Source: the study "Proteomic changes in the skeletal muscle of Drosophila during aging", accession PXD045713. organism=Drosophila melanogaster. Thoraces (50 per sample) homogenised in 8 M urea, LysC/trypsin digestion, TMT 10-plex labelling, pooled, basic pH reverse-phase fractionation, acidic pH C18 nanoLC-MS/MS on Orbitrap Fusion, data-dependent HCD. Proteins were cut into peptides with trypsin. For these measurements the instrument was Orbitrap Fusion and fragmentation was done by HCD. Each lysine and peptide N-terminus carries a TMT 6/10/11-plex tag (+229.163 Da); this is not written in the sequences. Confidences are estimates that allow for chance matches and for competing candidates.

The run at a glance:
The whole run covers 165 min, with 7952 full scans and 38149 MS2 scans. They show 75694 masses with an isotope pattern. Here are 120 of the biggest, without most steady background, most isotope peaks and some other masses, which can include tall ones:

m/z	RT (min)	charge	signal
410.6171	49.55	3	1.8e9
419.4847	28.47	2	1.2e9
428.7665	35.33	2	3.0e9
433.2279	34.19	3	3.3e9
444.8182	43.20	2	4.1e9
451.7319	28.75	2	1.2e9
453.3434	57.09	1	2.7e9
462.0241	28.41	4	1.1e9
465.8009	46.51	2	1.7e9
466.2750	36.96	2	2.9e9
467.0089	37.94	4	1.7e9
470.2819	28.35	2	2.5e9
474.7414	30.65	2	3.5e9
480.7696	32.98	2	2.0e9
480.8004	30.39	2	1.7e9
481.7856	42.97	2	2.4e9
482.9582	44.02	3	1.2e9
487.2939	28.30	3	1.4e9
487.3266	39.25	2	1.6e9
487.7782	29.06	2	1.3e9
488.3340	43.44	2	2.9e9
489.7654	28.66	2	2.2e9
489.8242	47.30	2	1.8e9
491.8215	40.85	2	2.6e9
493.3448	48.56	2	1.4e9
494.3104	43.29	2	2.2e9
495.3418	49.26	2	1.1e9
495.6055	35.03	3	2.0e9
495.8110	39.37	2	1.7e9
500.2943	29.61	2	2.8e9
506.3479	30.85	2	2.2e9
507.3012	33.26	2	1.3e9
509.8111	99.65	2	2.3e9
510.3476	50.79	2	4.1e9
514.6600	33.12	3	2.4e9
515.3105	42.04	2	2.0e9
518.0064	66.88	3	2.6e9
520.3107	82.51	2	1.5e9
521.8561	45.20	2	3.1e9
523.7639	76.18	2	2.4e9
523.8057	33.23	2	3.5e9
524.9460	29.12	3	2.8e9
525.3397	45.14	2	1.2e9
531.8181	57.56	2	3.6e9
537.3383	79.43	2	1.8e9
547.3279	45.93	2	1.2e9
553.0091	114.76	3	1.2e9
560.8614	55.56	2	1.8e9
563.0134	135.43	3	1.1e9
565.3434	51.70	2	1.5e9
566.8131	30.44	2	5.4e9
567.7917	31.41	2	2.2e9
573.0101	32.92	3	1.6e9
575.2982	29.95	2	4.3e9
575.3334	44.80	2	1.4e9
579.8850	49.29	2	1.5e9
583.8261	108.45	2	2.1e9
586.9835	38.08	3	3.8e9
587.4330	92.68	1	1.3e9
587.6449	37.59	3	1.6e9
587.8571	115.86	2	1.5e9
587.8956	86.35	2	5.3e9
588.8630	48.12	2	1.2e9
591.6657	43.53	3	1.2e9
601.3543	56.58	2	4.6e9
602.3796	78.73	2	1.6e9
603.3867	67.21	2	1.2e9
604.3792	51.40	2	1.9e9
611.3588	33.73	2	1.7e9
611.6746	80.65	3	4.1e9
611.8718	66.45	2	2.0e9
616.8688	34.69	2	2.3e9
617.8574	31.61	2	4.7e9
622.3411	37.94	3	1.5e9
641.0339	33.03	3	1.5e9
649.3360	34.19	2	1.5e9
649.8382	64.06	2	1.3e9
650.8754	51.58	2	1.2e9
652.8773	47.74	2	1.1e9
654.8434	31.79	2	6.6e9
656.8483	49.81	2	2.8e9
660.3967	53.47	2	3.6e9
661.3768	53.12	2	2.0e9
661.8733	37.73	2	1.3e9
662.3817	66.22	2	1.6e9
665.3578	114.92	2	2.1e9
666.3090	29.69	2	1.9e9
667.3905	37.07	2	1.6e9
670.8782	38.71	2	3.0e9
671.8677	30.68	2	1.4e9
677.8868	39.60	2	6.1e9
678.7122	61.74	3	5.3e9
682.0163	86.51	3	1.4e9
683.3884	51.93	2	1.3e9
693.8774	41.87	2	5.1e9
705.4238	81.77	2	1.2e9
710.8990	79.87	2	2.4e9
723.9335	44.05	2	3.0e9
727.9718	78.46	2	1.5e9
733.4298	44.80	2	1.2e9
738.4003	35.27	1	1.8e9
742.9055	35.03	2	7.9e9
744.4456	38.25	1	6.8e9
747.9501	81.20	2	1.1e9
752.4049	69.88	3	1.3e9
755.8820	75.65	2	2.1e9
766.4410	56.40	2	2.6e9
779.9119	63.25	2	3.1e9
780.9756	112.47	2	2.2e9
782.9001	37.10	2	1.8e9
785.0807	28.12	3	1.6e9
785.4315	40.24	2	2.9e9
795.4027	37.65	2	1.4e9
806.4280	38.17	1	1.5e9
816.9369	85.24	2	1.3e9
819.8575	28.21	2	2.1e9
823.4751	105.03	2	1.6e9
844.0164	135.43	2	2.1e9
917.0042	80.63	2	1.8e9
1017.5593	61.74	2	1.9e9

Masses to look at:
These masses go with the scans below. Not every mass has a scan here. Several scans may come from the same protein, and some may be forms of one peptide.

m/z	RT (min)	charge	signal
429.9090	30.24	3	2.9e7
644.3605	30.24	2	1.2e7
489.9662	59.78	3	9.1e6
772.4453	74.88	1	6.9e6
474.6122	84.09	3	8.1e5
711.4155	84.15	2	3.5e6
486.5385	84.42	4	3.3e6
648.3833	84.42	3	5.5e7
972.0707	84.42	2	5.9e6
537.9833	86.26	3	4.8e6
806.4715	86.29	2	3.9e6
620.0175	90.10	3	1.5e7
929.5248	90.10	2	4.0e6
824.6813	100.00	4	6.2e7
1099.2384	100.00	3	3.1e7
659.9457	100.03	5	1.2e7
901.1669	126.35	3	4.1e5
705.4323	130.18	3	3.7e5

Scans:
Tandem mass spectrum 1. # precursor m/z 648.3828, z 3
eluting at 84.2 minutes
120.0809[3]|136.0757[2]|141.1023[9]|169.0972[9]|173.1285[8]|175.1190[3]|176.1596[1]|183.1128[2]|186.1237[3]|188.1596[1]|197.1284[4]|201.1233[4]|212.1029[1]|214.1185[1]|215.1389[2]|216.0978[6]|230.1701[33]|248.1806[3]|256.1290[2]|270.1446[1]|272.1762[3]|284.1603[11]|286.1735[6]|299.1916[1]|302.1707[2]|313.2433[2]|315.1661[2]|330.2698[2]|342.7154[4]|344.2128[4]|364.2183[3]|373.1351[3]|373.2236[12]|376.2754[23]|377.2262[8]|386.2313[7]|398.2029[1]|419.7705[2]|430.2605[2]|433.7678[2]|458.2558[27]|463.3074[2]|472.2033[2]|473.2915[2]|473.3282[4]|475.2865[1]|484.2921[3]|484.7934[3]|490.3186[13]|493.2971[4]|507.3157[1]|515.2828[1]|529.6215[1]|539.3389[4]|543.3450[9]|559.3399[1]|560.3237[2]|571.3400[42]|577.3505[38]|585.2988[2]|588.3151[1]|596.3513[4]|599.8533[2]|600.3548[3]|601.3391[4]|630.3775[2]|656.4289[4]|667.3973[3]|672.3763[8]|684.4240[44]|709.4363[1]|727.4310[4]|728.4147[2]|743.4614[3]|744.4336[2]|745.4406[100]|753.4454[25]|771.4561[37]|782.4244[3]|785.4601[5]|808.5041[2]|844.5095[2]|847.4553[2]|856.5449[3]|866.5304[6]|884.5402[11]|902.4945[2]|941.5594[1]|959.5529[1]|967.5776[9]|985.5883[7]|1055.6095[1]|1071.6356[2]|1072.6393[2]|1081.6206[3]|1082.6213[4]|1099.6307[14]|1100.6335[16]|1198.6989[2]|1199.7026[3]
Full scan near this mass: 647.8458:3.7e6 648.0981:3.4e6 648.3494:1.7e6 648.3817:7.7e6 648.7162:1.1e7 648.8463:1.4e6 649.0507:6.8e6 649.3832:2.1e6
Peaks accounted for:
376.2754 → y1 +K
490.3186 → y2 +N
577.3505 → y3 +S
745.4406 → y5 +PA
373.2236 → y5++
844.5095 → y6 +V
344.2128 → b1 +N
458.2558 → b2 +N
571.3400 → b3 +L
684.4240 → b4 +L
771.4561 → b5 +S
884.5402 → b6 +L
985.5883 → b7 +T
1099.6307 → b8 +N
1198.6989 → b9 +V
473.2915 → y2-NH3
559.3399 → y3-H2O
560.3237 → y3-NH3
630.3775 → y4-H2O
727.4310 → y5-H2O
728.4147 → y5-NH3
364.2183 → y5-H2O++
667.3973 → b4-NH3
753.4454 → b5-H2O
866.5304 → b6-H2O
967.5776 → b7-H2O
1081.6206 → b8-H2O
430.2605 → a2
543.3450 → a3
656.4289 → a4
743.4614 → a5
856.5449 → a6
1071.6356 → a8
141.1023 → int(PA-CO)
169.0972 → int(PA)
173.1285 → int(LS-CO)
183.1128 → int(LS-H2O)
186.1237 → int(NV-CO)
197.1284 → int(VP)
201.1233 → int(LS)
214.1185 → int(NV)
215.1389 → int(LT)
216.0978 → int(TN)
256.1290 → int(PAS)
284.1603 → int(SLT-H2O)
302.1707 → int(SLT)
315.1661 → int(TNV)
230.1701 → whole tag
1072.6393 → a8 isotope
1082.6213 → b8-H2O isotope
1100.6335 → b8 isotope
Hits:
  NNLLSLTNVPASNK - 0.99
Source protein: 3',5'-cyclic-AMP phosphodiesterase (dnc, P12252)

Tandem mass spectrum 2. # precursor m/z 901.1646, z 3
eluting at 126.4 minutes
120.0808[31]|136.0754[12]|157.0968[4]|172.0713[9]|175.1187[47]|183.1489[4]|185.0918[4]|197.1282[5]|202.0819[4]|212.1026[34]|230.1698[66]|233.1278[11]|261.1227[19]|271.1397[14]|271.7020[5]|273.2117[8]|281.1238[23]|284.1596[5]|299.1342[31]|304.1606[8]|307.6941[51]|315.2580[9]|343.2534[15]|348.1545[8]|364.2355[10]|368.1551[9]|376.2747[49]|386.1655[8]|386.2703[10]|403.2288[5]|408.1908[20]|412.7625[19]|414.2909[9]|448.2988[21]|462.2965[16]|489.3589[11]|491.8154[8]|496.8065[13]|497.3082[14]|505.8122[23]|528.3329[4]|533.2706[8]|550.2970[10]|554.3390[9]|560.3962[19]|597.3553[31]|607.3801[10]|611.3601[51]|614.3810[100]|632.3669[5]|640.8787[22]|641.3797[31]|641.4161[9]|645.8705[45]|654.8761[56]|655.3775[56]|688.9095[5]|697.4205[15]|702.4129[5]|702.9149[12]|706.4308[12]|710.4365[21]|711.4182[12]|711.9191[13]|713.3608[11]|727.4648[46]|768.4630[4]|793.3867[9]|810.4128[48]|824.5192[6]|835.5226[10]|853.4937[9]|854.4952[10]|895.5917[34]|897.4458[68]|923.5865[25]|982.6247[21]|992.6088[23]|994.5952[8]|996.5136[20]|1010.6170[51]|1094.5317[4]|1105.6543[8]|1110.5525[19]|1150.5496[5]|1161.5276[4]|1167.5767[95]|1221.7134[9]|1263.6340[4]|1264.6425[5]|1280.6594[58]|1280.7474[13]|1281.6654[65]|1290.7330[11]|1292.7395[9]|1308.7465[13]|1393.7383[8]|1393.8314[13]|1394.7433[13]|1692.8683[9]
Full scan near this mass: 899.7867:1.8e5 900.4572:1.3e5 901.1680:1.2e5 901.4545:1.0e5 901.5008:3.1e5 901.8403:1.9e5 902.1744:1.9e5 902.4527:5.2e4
Peaks accounted for:
175.1187 → y1 +R
304.1606 → y2 +E
403.2288 → y3 +V
550.2970 → y4 +F
713.3608 → y5 +Y
810.4128 → y6 +P
897.4458 → y7 +S
996.5136 → y8 +V
1110.5525 → y9 +N
1167.5767 → y10 +G
1280.6594 → y11 +L
1393.7383 → y12 +I
386.2703 → b1 +R
614.3810 → b3 +LD
307.6941 → b3++
727.4648 → b4 +I
364.2355 → b4++
824.5192 → b5 +P
412.7625 → b5++
923.5865 → b6 +V
462.2965 → b6++
1010.6170 → b7 +S
505.8122 → b7++
554.3390 → b8++ +P
1221.7134 → b9 +N
611.3601 → b9++
1308.7465 → b10 +S
654.8761 → b10++
711.4182 → b11++ +I
853.4937 → b14++ +LGN
533.2706 → y4-NH3
793.3867 → y6-NH3
1150.5496 → y10-NH3
1263.6340 → y11-NH3
597.3553 → b3-NH3
710.4365 → b4-NH3
992.6088 → b7-H2O
496.8065 → b7-H2O++
1290.7330 → b10-H2O
645.8705 → b10-H2O++
702.4129 → b11-H2O++
895.5917 → a6
982.6247 → a7
1280.7474 → a10
157.0968 → int(SP-CO)
172.0713 → int(GN)
185.0918 → int(SP)
197.1282 → int(PV)
202.0819 → int(NS)
212.1026 → int(PN)
233.1278 → int(PY-CO)
261.1227 → int(PY)
271.1397 → int(GNV)
281.1238 → int(SPN-H2O)
284.1596 → int(PVS)
299.1342 → int(SPN)
348.1545 → int(SPY)
386.1655 → int(SPNS)
408.1908 → int(PYF)
120.0808 → immonium F
136.0754 → immonium Y
230.1698 → whole tag
497.3082 → b7-H2O++ isotope
655.3775 → b10++ isotope
711.9191 → b11++ isotope
1264.6425 → y11-NH3 isotope
1281.6654 → y11 isotope
1394.7433 → y12 isotope
Hits:
  RLDIPVSPNSILGNVSPYFVER - 0.99
Source protein: Xylulose kinase (Dmel\CG3534, Q9VEQ0)

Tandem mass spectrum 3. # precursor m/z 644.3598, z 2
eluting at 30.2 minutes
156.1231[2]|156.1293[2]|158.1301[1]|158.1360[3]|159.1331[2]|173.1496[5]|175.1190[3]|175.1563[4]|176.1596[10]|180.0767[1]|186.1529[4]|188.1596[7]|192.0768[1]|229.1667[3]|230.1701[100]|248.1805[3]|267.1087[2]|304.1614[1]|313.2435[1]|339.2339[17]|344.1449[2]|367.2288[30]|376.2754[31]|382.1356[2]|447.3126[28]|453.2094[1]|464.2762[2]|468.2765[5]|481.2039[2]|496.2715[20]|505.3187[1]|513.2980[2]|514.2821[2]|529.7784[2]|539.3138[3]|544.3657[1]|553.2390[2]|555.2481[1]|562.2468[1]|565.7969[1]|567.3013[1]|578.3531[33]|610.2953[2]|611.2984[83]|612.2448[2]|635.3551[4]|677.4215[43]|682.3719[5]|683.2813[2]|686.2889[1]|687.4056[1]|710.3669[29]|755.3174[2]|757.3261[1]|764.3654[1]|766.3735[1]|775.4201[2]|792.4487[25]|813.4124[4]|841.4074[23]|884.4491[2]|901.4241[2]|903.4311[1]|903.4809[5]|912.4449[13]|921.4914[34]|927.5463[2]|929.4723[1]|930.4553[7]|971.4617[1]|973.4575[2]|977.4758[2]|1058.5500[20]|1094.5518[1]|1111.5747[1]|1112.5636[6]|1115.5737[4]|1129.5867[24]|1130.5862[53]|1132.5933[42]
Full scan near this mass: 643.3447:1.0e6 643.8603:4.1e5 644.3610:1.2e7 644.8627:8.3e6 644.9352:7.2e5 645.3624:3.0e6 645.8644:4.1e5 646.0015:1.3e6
Peaks accounted for:
376.2754 → y1 +K
447.3126 → y2 +A
578.3531 → y3 +M
677.4215 → y4 +V
792.4487 → y5 +D
921.4914 → y6 +E
367.2288 → b1 +H
496.2715 → b2 +E
611.2984 → b3 +D
710.3669 → b4 +V
841.4074 → b5 +M
912.4449 → b6 +A
775.4201 → y5-NH3
903.4809 → y6-H2O
339.2339 → a1
468.2765 → a2
682.3719 → a4
813.4124 → a5
884.4491 → a6
635.3551 → parent-H2O++
344.1449 → int(EDV)
230.1701 → whole tag
Hits:
  HEDVMAK - 0.99
Source protein: 26S proteasome non-ATPase regulatory subunit 1 (Rpn2, Q9V3P6)

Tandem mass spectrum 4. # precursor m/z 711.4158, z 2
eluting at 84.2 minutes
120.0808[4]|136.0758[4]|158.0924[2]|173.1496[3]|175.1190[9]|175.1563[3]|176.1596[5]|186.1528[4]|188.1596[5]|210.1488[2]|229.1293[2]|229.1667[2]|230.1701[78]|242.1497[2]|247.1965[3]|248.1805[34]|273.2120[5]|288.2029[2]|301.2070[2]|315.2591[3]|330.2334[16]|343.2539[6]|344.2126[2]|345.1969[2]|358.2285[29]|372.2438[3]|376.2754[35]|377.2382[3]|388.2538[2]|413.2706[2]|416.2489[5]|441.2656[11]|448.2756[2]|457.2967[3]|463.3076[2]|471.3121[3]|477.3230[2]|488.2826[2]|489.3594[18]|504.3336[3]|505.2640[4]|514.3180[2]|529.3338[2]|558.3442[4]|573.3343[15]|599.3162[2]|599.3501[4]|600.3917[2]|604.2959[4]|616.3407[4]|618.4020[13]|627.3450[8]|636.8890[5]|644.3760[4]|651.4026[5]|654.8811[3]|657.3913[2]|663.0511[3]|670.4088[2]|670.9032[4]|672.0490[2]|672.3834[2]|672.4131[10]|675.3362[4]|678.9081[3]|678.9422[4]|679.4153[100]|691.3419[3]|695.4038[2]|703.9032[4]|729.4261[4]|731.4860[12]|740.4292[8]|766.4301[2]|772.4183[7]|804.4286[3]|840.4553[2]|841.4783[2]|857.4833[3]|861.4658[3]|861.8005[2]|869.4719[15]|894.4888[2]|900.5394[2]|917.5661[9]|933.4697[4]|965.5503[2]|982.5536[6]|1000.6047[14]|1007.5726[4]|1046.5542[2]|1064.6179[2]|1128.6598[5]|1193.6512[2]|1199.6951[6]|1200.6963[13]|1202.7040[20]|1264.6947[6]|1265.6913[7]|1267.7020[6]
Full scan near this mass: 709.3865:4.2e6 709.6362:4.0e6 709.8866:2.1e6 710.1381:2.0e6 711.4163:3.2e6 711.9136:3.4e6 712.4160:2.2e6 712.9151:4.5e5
Peaks accounted for:
376.2754 → y1 +K
489.3594 → y2 +I
618.4020 → y3 +E
731.4860 → y4 +L
917.5661 → y5 +W
358.2285 → b1 +Q
505.2640 → b2 +M(+15.99)
691.3419 → b3 +W
804.4286 → b4 +L
933.4697 → b5 +E
1046.5542 → b6 +I
600.3917 → y3-H2O
900.5394 → y5-NH3
1000.6047 → y6-CH4SO
441.2656 → b2-CH4SO
627.3450 → b3-CH4SO
740.4292 → b4-CH4SO
869.4719 → b5-CH4SO
982.5536 → b6-CH4SO
330.2334 → a1
679.4153 → parent-CH4SO++
230.1701 → whole tag
Hits:
  QM(+15.99)WLEIK - 0.99
Source protein: Delta(3,5)-Delta(2,4)-dienoyl-CoA isomerase, mitochondrial (Dmel\CG9577, Q9W5W8)

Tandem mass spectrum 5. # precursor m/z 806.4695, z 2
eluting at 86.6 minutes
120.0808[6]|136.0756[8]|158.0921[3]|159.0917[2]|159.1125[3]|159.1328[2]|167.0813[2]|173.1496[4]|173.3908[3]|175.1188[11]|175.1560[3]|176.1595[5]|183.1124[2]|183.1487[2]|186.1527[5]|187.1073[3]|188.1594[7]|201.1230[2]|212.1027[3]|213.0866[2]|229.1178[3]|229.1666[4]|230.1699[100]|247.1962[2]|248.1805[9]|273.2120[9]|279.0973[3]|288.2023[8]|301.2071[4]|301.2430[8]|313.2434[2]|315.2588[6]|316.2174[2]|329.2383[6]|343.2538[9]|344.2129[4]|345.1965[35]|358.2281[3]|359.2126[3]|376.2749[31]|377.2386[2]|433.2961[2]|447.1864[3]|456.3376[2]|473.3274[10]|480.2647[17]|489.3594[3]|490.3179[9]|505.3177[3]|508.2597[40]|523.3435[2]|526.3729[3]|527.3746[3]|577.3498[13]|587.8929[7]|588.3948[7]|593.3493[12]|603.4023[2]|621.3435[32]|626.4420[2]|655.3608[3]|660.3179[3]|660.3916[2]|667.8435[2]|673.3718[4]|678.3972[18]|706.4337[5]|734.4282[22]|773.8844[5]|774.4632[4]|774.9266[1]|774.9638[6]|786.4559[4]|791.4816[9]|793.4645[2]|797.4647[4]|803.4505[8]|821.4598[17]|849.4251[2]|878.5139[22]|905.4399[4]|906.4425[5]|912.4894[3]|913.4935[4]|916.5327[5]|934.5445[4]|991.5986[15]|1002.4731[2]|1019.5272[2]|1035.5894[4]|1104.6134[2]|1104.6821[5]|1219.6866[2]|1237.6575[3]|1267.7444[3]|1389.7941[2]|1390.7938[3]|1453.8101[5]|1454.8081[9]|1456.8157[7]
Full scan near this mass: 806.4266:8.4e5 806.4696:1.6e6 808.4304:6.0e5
Peaks accounted for:
376.2749 → y1 +K
490.3179 → y2 +N
577.3498 → y3 +S
678.3972 → y4 +T
791.4816 → y5 +L
878.5139 → y6 +S
991.5986 → y7 +L
1104.6821 → y8 +I
1267.7444 → y9 +Y
345.1965 → b1 +D
508.2597 → b2 +Y
621.3435 → b3 +I
734.4282 → b4 +L
821.4598 → b5 +S
934.5445 → b6 +L
1035.5894 → b7 +T
660.3916 → y4-H2O
803.4505 → b5-H2O
916.5327 → b6-H2O
1104.6134 → b8-H2O
480.2647 → a2
593.3493 → a3
706.4337 → a4
793.4645 → a5
797.4647 → parent-H2O++
183.1124 → int(LS-H2O)
201.1230 → int(LS)
136.0756 → immonium Y
230.1699 → whole tag
Hits:
  DYILSLTSNK - 0.99
Source protein: Xylulose kinase (Dmel\CG3534, Q9VEQ0)

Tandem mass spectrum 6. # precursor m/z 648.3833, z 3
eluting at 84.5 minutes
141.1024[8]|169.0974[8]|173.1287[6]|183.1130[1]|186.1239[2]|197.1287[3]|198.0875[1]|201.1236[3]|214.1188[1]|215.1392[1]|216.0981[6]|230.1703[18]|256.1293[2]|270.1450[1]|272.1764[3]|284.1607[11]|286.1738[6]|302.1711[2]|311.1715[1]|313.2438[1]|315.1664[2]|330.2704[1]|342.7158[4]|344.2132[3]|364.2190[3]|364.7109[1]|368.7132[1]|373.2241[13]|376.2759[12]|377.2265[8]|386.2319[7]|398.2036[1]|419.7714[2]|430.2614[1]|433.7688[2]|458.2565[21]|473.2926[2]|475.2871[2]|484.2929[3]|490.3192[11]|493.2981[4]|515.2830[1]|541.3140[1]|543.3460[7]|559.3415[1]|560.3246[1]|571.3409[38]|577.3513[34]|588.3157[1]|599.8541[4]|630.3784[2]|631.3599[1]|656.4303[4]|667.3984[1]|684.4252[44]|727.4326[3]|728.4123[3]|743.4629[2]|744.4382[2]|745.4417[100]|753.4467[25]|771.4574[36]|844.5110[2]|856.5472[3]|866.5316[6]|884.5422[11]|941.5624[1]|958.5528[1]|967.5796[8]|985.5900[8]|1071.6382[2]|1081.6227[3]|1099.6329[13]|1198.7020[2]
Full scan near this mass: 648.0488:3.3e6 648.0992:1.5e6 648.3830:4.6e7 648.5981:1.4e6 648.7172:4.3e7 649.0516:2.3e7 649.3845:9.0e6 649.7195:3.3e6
Same precursor as scan 1 and at about the same time. Shared peaks include that scan's b8, b9, y1, y2, y3, y5, y5++ and y6.
Peaks accounted for:
376.2759 → y1 +K
490.3192 → y2 +N
577.3513 → y3 +S
745.4417 → y5 +PA
373.2241 → y5++
844.5110 → y6 +V
958.5528 → y7 +N
344.2132 → b1 +N
458.2565 → b2 +N
571.3409 → b3 +L
684.4252 → b4 +L
771.4574 → b5 +S
884.5422 → b6 +L
985.5900 → b7 +T
1099.6329 → b8 +N
1198.7020 → b9 +V
473.2926 → y2-NH3
559.3415 → y3-H2O
560.3246 → y3-NH3
630.3784 → y4-H2O
631.3599 → y4-NH3
727.4326 → y5-H2O
728.4123 → y5-NH3
364.2190 → y5-H2O++
364.7109 → y5-NH3++
667.3984 → b4-NH3
753.4467 → b5-H2O
866.5316 → b6-H2O
967.5796 → b7-H2O
1081.6227 → b8-H2O
430.2614 → a2
543.3460 → a3
656.4303 → a4
743.4629 → a5
856.5472 → a6
1071.6382 → a8
141.1024 → int(PA-CO)
169.0974 → int(PA)
173.1287 → int(LS-CO)
183.1130 → int(LS-H2O)
186.1239 → int(NV-CO)
197.1287 → int(VP)
198.0875 → int(TN-H2O)
201.1236 → int(LS)
214.1188 → int(NV)
215.1392 → int(LT)
216.0981 → int(TN)
256.1293 → int(PAS)
284.1607 → int(SLT-H2O)
302.1711 → int(SLT)
311.1715 → int(NVP)
315.1664 → int(TNV)
230.1703 → whole tag
Hits:
  NNLLSLTNVPASNK - 0.99
Source protein: 3',5'-cyclic-AMP phosphodiesterase (dnc, P12252)

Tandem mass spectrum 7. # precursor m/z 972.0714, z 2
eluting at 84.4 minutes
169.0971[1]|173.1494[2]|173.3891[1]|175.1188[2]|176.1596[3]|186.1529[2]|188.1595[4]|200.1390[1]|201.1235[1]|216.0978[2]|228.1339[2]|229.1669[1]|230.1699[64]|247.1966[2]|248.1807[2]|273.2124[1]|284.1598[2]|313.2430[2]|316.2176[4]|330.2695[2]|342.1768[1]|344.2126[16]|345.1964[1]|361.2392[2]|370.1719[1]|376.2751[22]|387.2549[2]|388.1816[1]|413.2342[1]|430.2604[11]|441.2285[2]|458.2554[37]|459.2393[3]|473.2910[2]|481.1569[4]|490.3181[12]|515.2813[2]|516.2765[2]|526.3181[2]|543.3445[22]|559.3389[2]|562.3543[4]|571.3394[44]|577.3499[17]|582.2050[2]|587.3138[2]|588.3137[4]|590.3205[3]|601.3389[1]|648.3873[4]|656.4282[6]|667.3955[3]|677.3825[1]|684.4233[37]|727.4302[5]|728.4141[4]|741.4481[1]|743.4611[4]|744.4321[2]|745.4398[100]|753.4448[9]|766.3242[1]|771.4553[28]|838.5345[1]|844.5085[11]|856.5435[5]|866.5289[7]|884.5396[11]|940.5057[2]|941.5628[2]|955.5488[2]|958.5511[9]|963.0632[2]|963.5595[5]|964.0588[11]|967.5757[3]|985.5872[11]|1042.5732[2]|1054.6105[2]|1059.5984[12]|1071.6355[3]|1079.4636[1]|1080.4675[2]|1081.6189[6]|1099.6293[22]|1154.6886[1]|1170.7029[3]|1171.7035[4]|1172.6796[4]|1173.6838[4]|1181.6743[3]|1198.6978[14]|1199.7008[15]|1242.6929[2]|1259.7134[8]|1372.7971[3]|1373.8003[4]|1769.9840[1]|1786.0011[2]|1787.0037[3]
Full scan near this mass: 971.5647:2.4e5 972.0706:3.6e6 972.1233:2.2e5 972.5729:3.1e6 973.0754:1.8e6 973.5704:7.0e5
Same neutral mass as scan 6, at another charge and at about the same time. The peaks in common include scan 6's b8, b9, y1, y2, y3, y5, y6 and y7.
Peaks accounted for:
376.2751 → y1 +K
490.3181 → y2 +N
577.3499 → y3 +S
648.3873 → y4 +A
745.4398 → y5 +P
844.5085 → y6 +V
958.5511 → y7 +N
1059.5984 → y8 +T
1172.6796 → y9 +L
1259.7134 → y10 +S
1372.7971 → y11 +L
344.2126 → b1 +N
458.2554 → b2 +N
571.3394 → b3 +L
684.4233 → b4 +L
771.4553 → b5 +S
884.5396 → b6 +L
985.5872 → b7 +T
1099.6293 → b8 +N
1198.6978 → b9 +V
473.2910 → y2-NH3
559.3389 → y3-H2O
727.4302 → y5-H2O
728.4141 → y5-NH3
1042.5732 → y8-NH3
1242.6929 → y10-NH3
441.2285 → b2-NH3
667.3955 → b4-NH3
753.4448 → b5-H2O
866.5289 → b6-H2O
967.5757 → b7-H2O
1081.6189 → b8-H2O
1181.6743 → b9-NH3
316.2176 → a1
430.2604 → a2
543.3445 → a3
656.4282 → a4
743.4611 → a5
856.5435 → a6
1071.6355 → a8
1170.7029 → a9
963.0632 → parent-H2O++
963.5595 → parent-NH3++
169.0971 → int(PA)
200.1390 → int(NL-CO)
201.1235 → int(LS)
216.0978 → int(TN)
228.1339 → int(NL)
370.1719 → int(PASN)
230.1699 → whole tag
1171.7035 → a9 isotope
1173.6838 → y9 isotope
1199.7008 → b9 isotope
1373.8003 → y11 isotope
Hits:
  NNLLSLTNVPASNK - 0.99
Source protein: 3',5'-cyclic-AMP phosphodiesterase (dnc, P12252)

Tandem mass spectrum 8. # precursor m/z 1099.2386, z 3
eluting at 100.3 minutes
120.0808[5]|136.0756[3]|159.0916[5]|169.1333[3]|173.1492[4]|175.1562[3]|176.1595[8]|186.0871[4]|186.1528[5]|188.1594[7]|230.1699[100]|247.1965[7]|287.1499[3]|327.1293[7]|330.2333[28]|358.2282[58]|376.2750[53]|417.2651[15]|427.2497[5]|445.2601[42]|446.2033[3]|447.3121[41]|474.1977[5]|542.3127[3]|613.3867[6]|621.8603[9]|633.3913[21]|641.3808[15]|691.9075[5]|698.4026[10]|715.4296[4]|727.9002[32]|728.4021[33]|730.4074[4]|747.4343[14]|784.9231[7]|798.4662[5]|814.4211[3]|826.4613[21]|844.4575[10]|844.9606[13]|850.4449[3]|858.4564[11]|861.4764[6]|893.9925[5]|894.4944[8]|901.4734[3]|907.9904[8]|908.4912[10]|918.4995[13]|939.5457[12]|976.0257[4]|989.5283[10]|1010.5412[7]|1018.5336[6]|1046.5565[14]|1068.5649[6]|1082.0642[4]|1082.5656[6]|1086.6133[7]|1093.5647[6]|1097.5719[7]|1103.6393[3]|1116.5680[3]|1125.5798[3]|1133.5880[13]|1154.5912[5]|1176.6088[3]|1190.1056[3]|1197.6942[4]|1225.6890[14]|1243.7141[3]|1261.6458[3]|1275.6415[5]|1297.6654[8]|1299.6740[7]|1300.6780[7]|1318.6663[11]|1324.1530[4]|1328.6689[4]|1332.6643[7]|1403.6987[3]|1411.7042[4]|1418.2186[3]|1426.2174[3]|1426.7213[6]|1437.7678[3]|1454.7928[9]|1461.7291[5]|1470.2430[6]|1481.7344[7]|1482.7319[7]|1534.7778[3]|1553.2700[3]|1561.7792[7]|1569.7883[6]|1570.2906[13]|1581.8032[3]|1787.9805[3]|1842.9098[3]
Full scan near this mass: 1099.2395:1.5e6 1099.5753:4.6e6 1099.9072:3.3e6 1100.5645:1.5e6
Peaks accounted for:
376.2750 → y1 +K
447.3121 → y2 +A
633.3913 → y3 +W
747.4343 → y4 +N
861.4764 → y5 +N
918.4995 → y6 +G
989.5283 → y7 +A
1046.5565 → y8 +G
1133.5880 → y9 +S
1261.6458 → y10 +Q
1318.6663 → y11 +G
1481.7344 → y12 +Y
1426.2174 → y24++
358.2282 → b1 +Q
445.2601 → b2 +S
542.3127 → b3 +P
641.3808 → b4 +V
698.4026 → b5 +G
826.4613 → b6 +Q
939.5457 → b7 +L
1086.6133 → b8 +F
621.8603 → b9++ +R
1454.7928 → b11 +PD
727.9002 → b11++
784.9231 → b12++ +N
858.4564 → b13++ +F
907.9904 → b14++ +V
1082.0642 → b17++ +YGQ
1125.5798 → b18++ +S
730.4074 → y4-NH3
844.4575 → y5-NH3
901.4734 → y6-NH3
1116.5680 → y9-NH3
427.2497 → b2-H2O
1225.6890 → b9-NH3
1437.7678 → b11-NH3
330.2333 → a1
417.2651 → a2
613.3867 → a4
798.4662 → a6
1093.5647 → parent-NH3+++
186.0871 → int(GQ)
327.1293 → int(PDN)
474.1977 → int(PDNF)
120.0808 → immonium F
136.0756 → immonium Y
159.0916 → immonium W
230.1699 → whole tag
728.4021 → b11++ isotope
908.4912 → b14++ isotope
1082.5656 → b17++ isotope
1426.7213 → y24++ isotope
1482.7319 → y12 isotope
Hits:
  QSPVGQLFRPDNFVYGQSGAGNNWAK - 0.99
Source protein: a variant or close relative of Tubulin beta-1 chain (betaTub56D, Q24560)

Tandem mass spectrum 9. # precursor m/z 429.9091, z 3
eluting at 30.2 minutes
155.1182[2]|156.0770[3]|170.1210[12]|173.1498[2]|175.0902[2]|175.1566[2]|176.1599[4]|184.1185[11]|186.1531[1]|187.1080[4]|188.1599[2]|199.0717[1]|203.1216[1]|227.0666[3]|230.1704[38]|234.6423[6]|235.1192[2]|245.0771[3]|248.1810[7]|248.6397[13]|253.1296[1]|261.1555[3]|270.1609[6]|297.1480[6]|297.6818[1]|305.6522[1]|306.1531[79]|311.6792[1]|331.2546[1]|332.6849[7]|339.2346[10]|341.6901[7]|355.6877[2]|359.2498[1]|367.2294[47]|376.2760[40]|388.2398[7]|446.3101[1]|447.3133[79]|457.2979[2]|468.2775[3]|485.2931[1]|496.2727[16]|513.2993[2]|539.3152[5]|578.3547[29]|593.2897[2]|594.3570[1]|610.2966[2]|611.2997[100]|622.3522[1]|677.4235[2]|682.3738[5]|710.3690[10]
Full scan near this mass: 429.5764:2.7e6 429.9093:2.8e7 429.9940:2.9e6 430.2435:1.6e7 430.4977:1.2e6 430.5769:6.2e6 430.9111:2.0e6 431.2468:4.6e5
The same neutral mass as scan 3, in a different charge state and at about the same time. The peaks in common include scan 3's b1, b2, b3, b4, y1, y2, y3 and y4.
Peaks accounted for:
376.2760 → y1 +K
447.3133 → y2 +A
578.3547 → y3 +M
677.4235 → y4 +V
367.2294 → b1 +H
184.1185 → b1++
496.2727 → b2 +E
248.6397 → b2++
611.2997 → b3 +D
306.1531 → b3++
710.3690 → b4 +V
355.6877 → b4++
359.2498 → y1-NH3
593.2897 → b3-H2O
297.1480 → b3-H2O++
339.2346 → a1
468.2775 → a2
682.3738 → a4
227.0666 → int(ED-H2O)
245.0771 → int(ED)
230.1704 → whole tag
Hits:
  HEDVMAK - 0.99
Source protein: 26S proteasome non-ATPase regulatory subunit 1 (Rpn2, Q9V3P6)

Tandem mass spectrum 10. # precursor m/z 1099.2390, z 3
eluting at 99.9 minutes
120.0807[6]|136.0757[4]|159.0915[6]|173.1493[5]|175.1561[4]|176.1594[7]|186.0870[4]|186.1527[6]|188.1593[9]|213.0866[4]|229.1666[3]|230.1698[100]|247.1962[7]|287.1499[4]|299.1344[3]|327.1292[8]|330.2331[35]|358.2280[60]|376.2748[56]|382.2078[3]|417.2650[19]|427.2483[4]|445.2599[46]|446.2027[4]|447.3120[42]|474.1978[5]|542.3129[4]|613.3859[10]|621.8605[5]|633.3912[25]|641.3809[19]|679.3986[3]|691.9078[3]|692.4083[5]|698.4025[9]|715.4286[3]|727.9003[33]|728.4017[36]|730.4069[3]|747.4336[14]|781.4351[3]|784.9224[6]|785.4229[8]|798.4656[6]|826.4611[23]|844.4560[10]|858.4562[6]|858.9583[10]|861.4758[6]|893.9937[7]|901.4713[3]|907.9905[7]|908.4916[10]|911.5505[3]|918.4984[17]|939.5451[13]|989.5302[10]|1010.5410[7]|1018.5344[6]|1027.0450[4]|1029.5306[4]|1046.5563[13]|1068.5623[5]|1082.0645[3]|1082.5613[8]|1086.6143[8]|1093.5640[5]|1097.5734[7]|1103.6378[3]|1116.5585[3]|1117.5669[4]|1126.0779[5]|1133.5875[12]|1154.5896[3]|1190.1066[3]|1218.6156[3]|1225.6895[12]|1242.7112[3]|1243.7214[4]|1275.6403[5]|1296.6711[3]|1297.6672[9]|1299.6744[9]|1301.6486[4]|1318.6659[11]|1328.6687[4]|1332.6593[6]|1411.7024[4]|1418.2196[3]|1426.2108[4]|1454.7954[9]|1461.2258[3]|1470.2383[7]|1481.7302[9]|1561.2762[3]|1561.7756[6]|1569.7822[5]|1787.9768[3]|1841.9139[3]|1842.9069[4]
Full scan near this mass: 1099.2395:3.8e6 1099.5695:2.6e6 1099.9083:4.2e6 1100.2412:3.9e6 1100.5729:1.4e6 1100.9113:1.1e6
Same precursor as scan 8 and at about the same time. Recurring here: scan 8's y4, y5, y6, y7, y8, y9, y11 and y12.
Peaks accounted for:
376.2748 → y1 +K
447.3120 → y2 +A
633.3912 → y3 +W
747.4336 → y4 +N
861.4758 → y5 +N
918.4984 → y6 +G
989.5302 → y7 +A
1046.5563 → y8 +G
1133.5875 → y9 +S
1318.6659 → y11 +GQ
1481.7302 → y12 +Y
1841.9139 → y15 +NFV
358.2280 → b1 +Q
445.2599 → b2 +S
542.3129 → b3 +P
641.3809 → b4 +V
698.4025 → b5 +G
826.4611 → b6 +Q
939.5451 → b7 +L
1086.6143 → b8 +F
1242.7112 → b9 +R
621.8605 → b9++
1454.7954 → b11 +PD
727.9003 → b11++
784.9224 → b12++ +N
858.4562 → b13++ +F
907.9905 → b14++ +V
1082.0645 → b17++ +YGQ
730.4069 → y4-NH3
844.4560 → y5-NH3
901.4713 → y6-NH3
1029.5306 → y8-NH3
1116.5585 → y9-NH3
1301.6486 → y11-NH3
1461.2258 → y25-NH3++
427.2483 → b2-H2O
1225.6895 → b9-NH3
330.2331 → a1
417.2650 → a2
613.3859 → a4
798.4656 → a6
911.5505 → a7
1093.5640 → parent-NH3+++
186.0870 → int(GQ)
213.0866 → int(PD)
327.1292 → int(PDN)
382.2078 → int(PVGQ)
474.1978 → int(PDNF)
120.0807 → immonium F
136.0757 → immonium Y
159.0915 → immonium W
230.1698 → whole tag
728.4017 → b11++ isotope
785.4229 → b12++ isotope
858.9583 → b13++ isotope
908.4916 → b14++ isotope
1082.5613 → b17++ isotope
1117.5669 → y9-NH3 isotope
1243.7214 → b9 isotope
1842.9069 → y15 isotope
Hits:
  QSPVGQLFRPDNFVYGQSGAGNNWAK - 0.99
Source protein: a variant or close relative of Tubulin beta-1 chain (betaTub56D, Q24560)

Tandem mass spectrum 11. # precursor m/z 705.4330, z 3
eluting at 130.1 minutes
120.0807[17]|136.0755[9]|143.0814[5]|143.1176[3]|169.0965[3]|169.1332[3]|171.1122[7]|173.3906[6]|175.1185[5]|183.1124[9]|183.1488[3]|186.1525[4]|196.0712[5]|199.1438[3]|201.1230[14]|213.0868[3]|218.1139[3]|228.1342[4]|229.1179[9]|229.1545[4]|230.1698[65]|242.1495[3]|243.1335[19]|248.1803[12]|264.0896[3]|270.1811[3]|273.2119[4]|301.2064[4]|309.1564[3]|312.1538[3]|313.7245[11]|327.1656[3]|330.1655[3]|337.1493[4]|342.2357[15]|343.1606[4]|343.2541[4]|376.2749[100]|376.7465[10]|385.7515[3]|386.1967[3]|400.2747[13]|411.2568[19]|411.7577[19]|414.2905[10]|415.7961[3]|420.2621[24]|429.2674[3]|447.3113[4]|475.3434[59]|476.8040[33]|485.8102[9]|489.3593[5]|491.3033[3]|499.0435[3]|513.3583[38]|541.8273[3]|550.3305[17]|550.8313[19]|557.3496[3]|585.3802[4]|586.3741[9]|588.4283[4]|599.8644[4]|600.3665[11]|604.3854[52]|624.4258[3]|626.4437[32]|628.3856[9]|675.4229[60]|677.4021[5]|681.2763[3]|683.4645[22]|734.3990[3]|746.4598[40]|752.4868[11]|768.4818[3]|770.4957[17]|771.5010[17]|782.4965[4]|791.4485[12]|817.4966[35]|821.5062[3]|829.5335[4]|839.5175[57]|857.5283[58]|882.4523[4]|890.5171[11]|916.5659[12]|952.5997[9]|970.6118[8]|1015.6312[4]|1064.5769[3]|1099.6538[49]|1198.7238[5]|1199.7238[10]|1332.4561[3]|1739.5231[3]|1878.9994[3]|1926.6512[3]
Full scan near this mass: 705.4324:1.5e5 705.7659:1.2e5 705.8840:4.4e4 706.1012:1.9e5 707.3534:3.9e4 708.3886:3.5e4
Peaks accounted for:
376.2749 → y1 +K
475.3434 → y2 +V
604.3854 → y3 +E
675.4229 → y4 +A
746.4598 → y5 +A
817.4966 → y6 +A
916.5659 → y7 +V
1015.6312 → y8 +V
301.2064 → b1 +A
400.2747 → b2 +V
513.3583 → b3 +L
626.4437 → b4 +L
683.4645 → b5 +G
770.4957 → b6 +S
857.5283 → b7 +S
970.6118 → b8 +L
1099.6538 → b9 +E
1198.7238 → b10 +V
586.3741 → y3-H2O
752.4868 → b6-H2O
839.5175 → b7-H2O
952.5997 → b8-H2O
273.2119 → a1
829.5335 → a7
143.0814 → int(AA)
143.1176 → int(LG-CO)
171.1122 → int(LG)
183.1124 → int(SL-H2O)
199.1438 → int(VV)
201.1230 → int(SL)
229.1179 → int(EV)
242.1495 → int(VAA)
243.1335 → int(LE)
270.1811 → int(VVA)
312.1538 → int(SLE-H2O)
330.1655 → int(SLE)
343.1606 → int(AAAE)
230.1698 → whole tag
771.5010 → b6 isotope
Hits:
  AVLLGSSLEVVAAAEVK - 0.99
Source protein: Xylulose kinase (Dmel\CG3534, Q9VEQ0)

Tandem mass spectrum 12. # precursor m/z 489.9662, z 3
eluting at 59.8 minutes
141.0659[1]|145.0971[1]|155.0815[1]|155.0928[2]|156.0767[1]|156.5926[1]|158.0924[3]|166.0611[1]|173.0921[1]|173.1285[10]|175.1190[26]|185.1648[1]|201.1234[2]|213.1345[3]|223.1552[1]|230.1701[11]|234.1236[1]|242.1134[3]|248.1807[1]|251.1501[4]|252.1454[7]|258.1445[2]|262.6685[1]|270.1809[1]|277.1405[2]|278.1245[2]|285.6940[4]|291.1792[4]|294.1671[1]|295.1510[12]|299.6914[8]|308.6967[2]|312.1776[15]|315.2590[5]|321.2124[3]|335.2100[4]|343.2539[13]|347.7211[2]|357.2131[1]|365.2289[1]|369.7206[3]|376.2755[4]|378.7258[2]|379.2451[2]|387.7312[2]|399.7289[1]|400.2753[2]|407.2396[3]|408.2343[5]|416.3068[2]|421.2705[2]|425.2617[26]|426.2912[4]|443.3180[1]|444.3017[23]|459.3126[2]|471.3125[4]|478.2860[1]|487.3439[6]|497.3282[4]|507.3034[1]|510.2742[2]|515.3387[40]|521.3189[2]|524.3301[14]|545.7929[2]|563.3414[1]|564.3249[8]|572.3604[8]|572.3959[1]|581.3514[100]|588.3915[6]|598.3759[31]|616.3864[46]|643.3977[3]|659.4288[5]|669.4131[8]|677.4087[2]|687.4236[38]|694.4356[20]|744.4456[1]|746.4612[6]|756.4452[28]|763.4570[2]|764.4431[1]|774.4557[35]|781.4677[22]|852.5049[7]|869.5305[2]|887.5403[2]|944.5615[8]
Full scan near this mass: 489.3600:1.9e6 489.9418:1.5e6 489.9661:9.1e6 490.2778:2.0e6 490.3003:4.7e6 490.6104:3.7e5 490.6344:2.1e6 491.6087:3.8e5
Peaks accounted for:
175.1190 → y1 +R
312.1776 → y2 +H
156.5926 → y2++
425.2617 → y3 +I
213.1345 → y3++
524.3301 → y4 +V
262.6685 → y4++
581.3514 → y5 +G
291.1792 → y5++
694.4356 → y6 +L
347.7211 → y6++
781.4677 → y7 +S
852.5049 → y8 +A
343.2539 → b1 +L
444.3017 → b2 +T
515.3387 → b3 +A
616.3864 → b4 +T
687.4236 → b5 +A
774.4557 → b6 +S
887.5403 → b7 +L
944.5615 → b8 +G
158.0924 → y1-NH3
294.1671 → y2-H2O
295.1510 → y2-NH3
408.2343 → y3-NH3
507.3034 → y4-NH3
564.3249 → y5-NH3
677.4087 → y6-NH3
763.4570 → y7-H2O
764.4431 → y7-NH3
426.2912 → b2-H2O
497.3282 → b3-H2O
598.3759 → b4-H2O
669.4131 → b5-H2O
756.4452 → b6-H2O
869.5305 → b7-H2O
315.2590 → a1
416.3068 → a2
487.3439 → a3
588.3915 → a4
659.4288 → a5
746.4612 → a6
145.0971 → int(TA-CO)
155.0815 → int(TA-H2O)
173.0921 → int(TA)
173.1285 → int(SL-CO)
201.1234 → int(SL)
223.1552 → int(IH-CO)
251.1501 → int(IH)
258.1445 → int(SLG)
270.1809 → int(LGV)
357.2131 → int(SLGV)
407.2396 → int(GVIH)
230.1701 → whole tag
Hits:
  LTATASLGVIHR - 0.99
Source protein: 26S proteasome non-ATPase regulatory subunit 1 (Rpn2, Q9V3P6)

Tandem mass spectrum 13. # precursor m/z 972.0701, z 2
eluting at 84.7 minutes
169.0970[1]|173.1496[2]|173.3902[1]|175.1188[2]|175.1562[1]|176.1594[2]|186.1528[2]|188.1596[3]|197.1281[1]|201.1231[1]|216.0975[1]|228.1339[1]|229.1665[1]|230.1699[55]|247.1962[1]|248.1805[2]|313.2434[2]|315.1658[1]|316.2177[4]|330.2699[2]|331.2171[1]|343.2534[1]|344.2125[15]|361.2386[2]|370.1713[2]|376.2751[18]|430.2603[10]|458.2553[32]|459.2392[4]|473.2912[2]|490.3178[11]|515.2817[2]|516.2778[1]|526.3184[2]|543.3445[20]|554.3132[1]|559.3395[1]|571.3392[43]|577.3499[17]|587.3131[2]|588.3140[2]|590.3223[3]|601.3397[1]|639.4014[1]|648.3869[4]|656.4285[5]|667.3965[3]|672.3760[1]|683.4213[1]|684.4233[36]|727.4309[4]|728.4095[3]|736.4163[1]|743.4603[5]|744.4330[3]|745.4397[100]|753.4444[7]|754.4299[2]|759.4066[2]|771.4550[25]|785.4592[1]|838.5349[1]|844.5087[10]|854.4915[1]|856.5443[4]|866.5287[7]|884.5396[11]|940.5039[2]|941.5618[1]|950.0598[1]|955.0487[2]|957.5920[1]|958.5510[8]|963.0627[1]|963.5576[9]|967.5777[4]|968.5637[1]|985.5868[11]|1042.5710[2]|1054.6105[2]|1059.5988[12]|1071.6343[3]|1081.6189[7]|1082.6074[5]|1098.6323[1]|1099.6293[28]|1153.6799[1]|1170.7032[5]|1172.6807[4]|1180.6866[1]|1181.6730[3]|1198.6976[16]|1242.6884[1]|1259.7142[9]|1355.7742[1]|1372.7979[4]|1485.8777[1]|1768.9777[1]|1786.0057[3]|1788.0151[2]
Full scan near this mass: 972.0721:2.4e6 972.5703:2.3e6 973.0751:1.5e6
Same neutral mass as scan 1, at another charge and at about the same time. Shared peaks include scan 1's b7, b8, b9, y1, y2, y3, y5 and y6.
Peaks accounted for:
376.2751 → y1 +K
490.3178 → y2 +N
577.3499 → y3 +S
648.3869 → y4 +A
745.4397 → y5 +P
844.5087 → y6 +V
958.5510 → y7 +N
1059.5988 → y8 +T
1172.6807 → y9 +L
1259.7142 → y10 +S
1372.7979 → y11 +L
1485.8777 → y12 +L
344.2125 → b1 +N
458.2553 → b2 +N
571.3392 → b3 +L
684.4233 → b4 +L
771.4550 → b5 +S
884.5396 → b6 +L
985.5868 → b7 +T
1099.6293 → b8 +N
1198.6976 → b9 +V
473.2912 → y2-NH3
559.3395 → y3-H2O
727.4309 → y5-H2O
728.4095 → y5-NH3
1042.5710 → y8-NH3
1242.6884 → y10-NH3
1355.7742 → y11-NH3
554.3132 → b3-NH3
667.3965 → b4-NH3
753.4444 → b5-H2O
754.4299 → b5-NH3
866.5287 → b6-H2O
967.5777 → b7-H2O
968.5637 → b7-NH3
1081.6189 → b8-H2O
1082.6074 → b8-NH3
1180.6866 → b9-H2O
1181.6730 → b9-NH3
316.2177 → a1
430.2603 → a2
543.3445 → a3
656.4285 → a4
743.4603 → a5
856.5443 → a6
957.5920 → a7
1071.6343 → a8
1170.7032 → a9
963.0627 → parent-H2O++
963.5576 → parent-NH3++
169.0970 → int(PA)
197.1281 → int(VP)
201.1231 → int(LS)
216.0975 → int(TN)
228.1339 → int(NL)
315.1658 → int(TNV)
370.1713 → int(PASN)
230.1699 → whole tag
Hits:
  NNLLSLTNVPASNK - 0.99
Source protein: 3',5'-cyclic-AMP phosphodiesterase (dnc, P12252)

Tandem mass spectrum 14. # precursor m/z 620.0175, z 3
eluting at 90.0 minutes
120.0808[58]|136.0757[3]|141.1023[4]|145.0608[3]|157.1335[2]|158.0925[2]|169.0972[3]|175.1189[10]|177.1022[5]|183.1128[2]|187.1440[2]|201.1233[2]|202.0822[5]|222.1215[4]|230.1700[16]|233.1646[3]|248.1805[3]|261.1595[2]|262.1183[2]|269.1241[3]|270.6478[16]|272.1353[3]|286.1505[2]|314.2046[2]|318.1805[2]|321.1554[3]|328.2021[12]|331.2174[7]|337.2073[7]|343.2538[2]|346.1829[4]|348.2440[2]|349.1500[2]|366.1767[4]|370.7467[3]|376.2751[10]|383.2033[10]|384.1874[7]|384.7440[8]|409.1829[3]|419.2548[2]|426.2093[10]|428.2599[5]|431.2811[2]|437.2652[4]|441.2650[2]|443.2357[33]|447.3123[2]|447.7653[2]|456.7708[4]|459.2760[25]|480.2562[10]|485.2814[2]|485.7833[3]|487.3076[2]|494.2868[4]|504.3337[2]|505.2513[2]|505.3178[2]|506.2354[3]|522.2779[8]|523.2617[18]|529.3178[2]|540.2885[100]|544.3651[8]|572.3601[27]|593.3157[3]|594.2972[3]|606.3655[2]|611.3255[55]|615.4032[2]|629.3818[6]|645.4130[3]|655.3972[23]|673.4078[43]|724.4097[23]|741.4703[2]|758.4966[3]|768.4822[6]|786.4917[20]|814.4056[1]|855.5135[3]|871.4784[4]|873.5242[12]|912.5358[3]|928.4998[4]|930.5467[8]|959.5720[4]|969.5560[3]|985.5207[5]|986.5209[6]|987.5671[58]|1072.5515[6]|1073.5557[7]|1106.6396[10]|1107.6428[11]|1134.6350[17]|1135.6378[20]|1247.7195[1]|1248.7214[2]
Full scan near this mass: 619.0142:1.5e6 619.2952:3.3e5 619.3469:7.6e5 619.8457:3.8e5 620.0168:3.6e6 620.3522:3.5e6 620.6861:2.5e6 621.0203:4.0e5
Peaks accounted for:
175.1189 → y1 +R
346.1829 → y3 +GN
443.2357 → y4 +P
222.1215 → y4++
540.2885 → y5 +P
270.6478 → y5++
611.3255 → y6 +A
724.4097 → y7 +L
871.4784 → y8 +F
928.4998 → y9 +G
985.5207 → y10 +G
1072.5515 → y11 +S
331.2174 → b1 +T
459.2760 → b2 +Q
572.3601 → b3 +L
673.4078 → b4 +T
786.4917 → b5 +L
873.5242 → b6 +S
930.5467 → b7 +G
987.5671 → b8 +G
1134.6350 → b9 +F
1247.7195 → b10 +L
158.0925 → y1-NH3
272.1353 → y2-NH3
426.2093 → y4-NH3
523.2617 → y5-NH3
594.2972 → y6-NH3
441.2650 → b2-H2O
655.3972 → b4-H2O
768.4822 → b5-H2O
855.5135 → b6-H2O
912.5358 → b7-H2O
969.5560 → b8-H2O
431.2811 → a2
544.3651 → a3
645.4130 → a4
758.4966 → a5
959.5720 → a8
1106.6396 → a9
141.1023 → int(AP-CO)
145.0608 → int(SG)
169.0972 → int(AP)
183.1128 → int(LS-H2O)
201.1233 → int(LS)
202.0822 → int(SGG)
233.1646 → int(FL-CO)
261.1595 → int(FL)
262.1183 → int(GGF)
269.1241 → int(PGN)
318.1805 → int(GFL)
349.1500 → int(SGGF)
366.1767 → int(PPGN)
120.0808 → immonium F
230.1700 → whole tag
986.5209 → y10 isotope
1073.5557 → y11 isotope
1107.6428 → a9 isotope
1135.6378 → b9 isotope
1248.7214 → b10 isotope
Hits:
  TQLTLSGGFLAPPGNR - 0.99
Source protein: 3',5'-cyclic-AMP phosphodiesterase (dnc, P12252)

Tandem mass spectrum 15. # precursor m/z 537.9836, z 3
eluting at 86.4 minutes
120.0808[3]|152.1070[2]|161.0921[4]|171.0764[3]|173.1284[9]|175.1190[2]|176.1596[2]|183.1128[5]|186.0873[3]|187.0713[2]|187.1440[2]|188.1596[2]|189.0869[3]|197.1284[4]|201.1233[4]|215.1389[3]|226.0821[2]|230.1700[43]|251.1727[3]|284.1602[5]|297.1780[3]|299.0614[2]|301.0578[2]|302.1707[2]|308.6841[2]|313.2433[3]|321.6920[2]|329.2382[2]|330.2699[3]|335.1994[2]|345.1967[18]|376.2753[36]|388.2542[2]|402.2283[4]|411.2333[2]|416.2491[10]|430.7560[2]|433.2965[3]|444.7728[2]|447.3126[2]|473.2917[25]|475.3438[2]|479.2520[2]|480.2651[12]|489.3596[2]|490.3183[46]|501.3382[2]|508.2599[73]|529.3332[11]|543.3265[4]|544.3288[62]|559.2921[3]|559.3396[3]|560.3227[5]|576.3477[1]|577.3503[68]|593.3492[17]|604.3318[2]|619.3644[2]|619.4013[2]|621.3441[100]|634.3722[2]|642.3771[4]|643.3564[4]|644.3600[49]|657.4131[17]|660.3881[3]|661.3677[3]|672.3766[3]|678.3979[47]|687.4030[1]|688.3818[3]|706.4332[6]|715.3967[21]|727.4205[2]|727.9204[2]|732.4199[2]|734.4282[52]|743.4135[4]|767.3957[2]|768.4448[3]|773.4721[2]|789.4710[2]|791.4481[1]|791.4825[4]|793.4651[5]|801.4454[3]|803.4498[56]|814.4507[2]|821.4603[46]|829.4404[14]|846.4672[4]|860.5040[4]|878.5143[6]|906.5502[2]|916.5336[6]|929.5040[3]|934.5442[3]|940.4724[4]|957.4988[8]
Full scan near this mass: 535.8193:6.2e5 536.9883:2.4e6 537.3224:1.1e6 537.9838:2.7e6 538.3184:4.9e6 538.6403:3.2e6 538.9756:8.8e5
Same neutral mass as scan 5, at another charge and at about the same time. Shared peaks include that scan's b5, b6, y1, y2, y3, y4, y5 and y6.
Peaks accounted for:
376.2753 → y1 +K
490.3183 → y2 +N
577.3503 → y3 +S
678.3979 → y4 +T
791.4825 → y5 +L
878.5143 → y6 +S
634.3722 → y9++ +YIL
345.1967 → b1 +D
508.2599 → b2 +Y
621.3441 → b3 +I
734.4282 → b4 +L
821.4603 → b5 +S
934.5442 → b6 +L
473.2917 → y2-NH3
559.3396 → y3-H2O
560.3227 → y3-NH3
660.3881 → y4-H2O
661.3677 → y4-NH3
773.4721 → y5-H2O
860.5040 → y6-H2O
430.7560 → y6-H2O++
544.3288 → y8-NH3++
803.4498 → b5-H2O
916.5336 → b6-H2O
480.2651 → a2
593.3492 → a3
706.4332 → a4
793.4651 → a5
906.5502 → a6
161.0921 → int(TS-CO)
171.0764 → int(TS-H2O)
173.1284 → int(LS-CO)
183.1128 → int(LS-H2O)
187.1440 → int(LT-CO)
189.0869 → int(TS)
197.1284 → int(LT-H2O)
201.1233 → int(LS)
215.1389 → int(LT)
284.1602 → int(SLT-H2O)
302.1707 → int(SLT)
230.1700 → whole tag
Hits:
  DYILSLTSNK - 0.99
Source protein: Xylulose kinase (Dmel\CG3534, Q9VEQ0)

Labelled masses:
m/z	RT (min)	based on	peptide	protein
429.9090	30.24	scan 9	HEDVMAK	Rpn2
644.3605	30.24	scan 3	HEDVMAK	Rpn2
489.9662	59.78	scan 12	LTATASLGVIHR	Rpn2
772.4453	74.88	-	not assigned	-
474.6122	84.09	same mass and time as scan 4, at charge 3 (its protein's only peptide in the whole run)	QM(+15.99)WLEIK	Delta(3,5)-Delta(2,4)-dienoyl-CoA isomerase, mitochondrial (Q9W5W8) (rests on one peptide)
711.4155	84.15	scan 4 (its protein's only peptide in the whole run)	QM(+15.99)WLEIK	Delta(3,5)-Delta(2,4)-dienoyl-CoA isomerase, mitochondrial (Q9W5W8) (rests on one peptide)
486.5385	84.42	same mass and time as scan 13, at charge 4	NNLLSLTNVPASNK	dnc
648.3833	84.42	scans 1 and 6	NNLLSLTNVPASNK	dnc
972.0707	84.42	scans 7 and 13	NNLLSLTNVPASNK	dnc
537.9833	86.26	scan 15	DYILSLTSNK	Xylulose kinase (Q9VEQ0)
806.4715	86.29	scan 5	DYILSLTSNK	Xylulose kinase (Q9VEQ0)
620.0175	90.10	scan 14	TQLTLSGGFLAPPGNR	dnc
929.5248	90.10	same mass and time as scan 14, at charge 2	TQLTLSGGFLAPPGNR	dnc
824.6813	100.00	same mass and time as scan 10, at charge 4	QSPVGQLFRPDNFVYGQSGAGNNWAK	a variant or close relative of betaTub56D
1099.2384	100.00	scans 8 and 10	QSPVGQLFRPDNFVYGQSGAGNNWAK	a variant or close relative of betaTub56D
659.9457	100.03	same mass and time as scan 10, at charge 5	QSPVGQLFRPDNFVYGQSGAGNNWAK	a variant or close relative of betaTub56D
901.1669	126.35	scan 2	RLDIPVSPNSILGNVSPYFVER	Xylulose kinase (Q9VEQ0)
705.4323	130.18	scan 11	AVLLGSSLEVVAAAEVK	Xylulose kinase (Q9VEQ0)

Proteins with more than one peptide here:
- Scans 1, 6, 7, 13 and 14: 2 peptides of 3',5'-cyclic-AMP phosphodiesterase (dnc, P12252). These scans cover residues 328-343 and 479-492 of its 1070 residues.
- Scans 2, 5, 11 and 15: 3 peptides of Xylulose kinase (Dmel\CG3534, Q9VEQ0). These scans cover residues 23-39, 246-267 and 509-518 of its 552 residues.
- Scans 3, 9 and 12: 2 peptides of 26S proteasome non-ATPase regulatory subunit 1 (Rpn2, Q9V3P6). These scans cover residues 417-428 and 737-743 of its 1020 residues.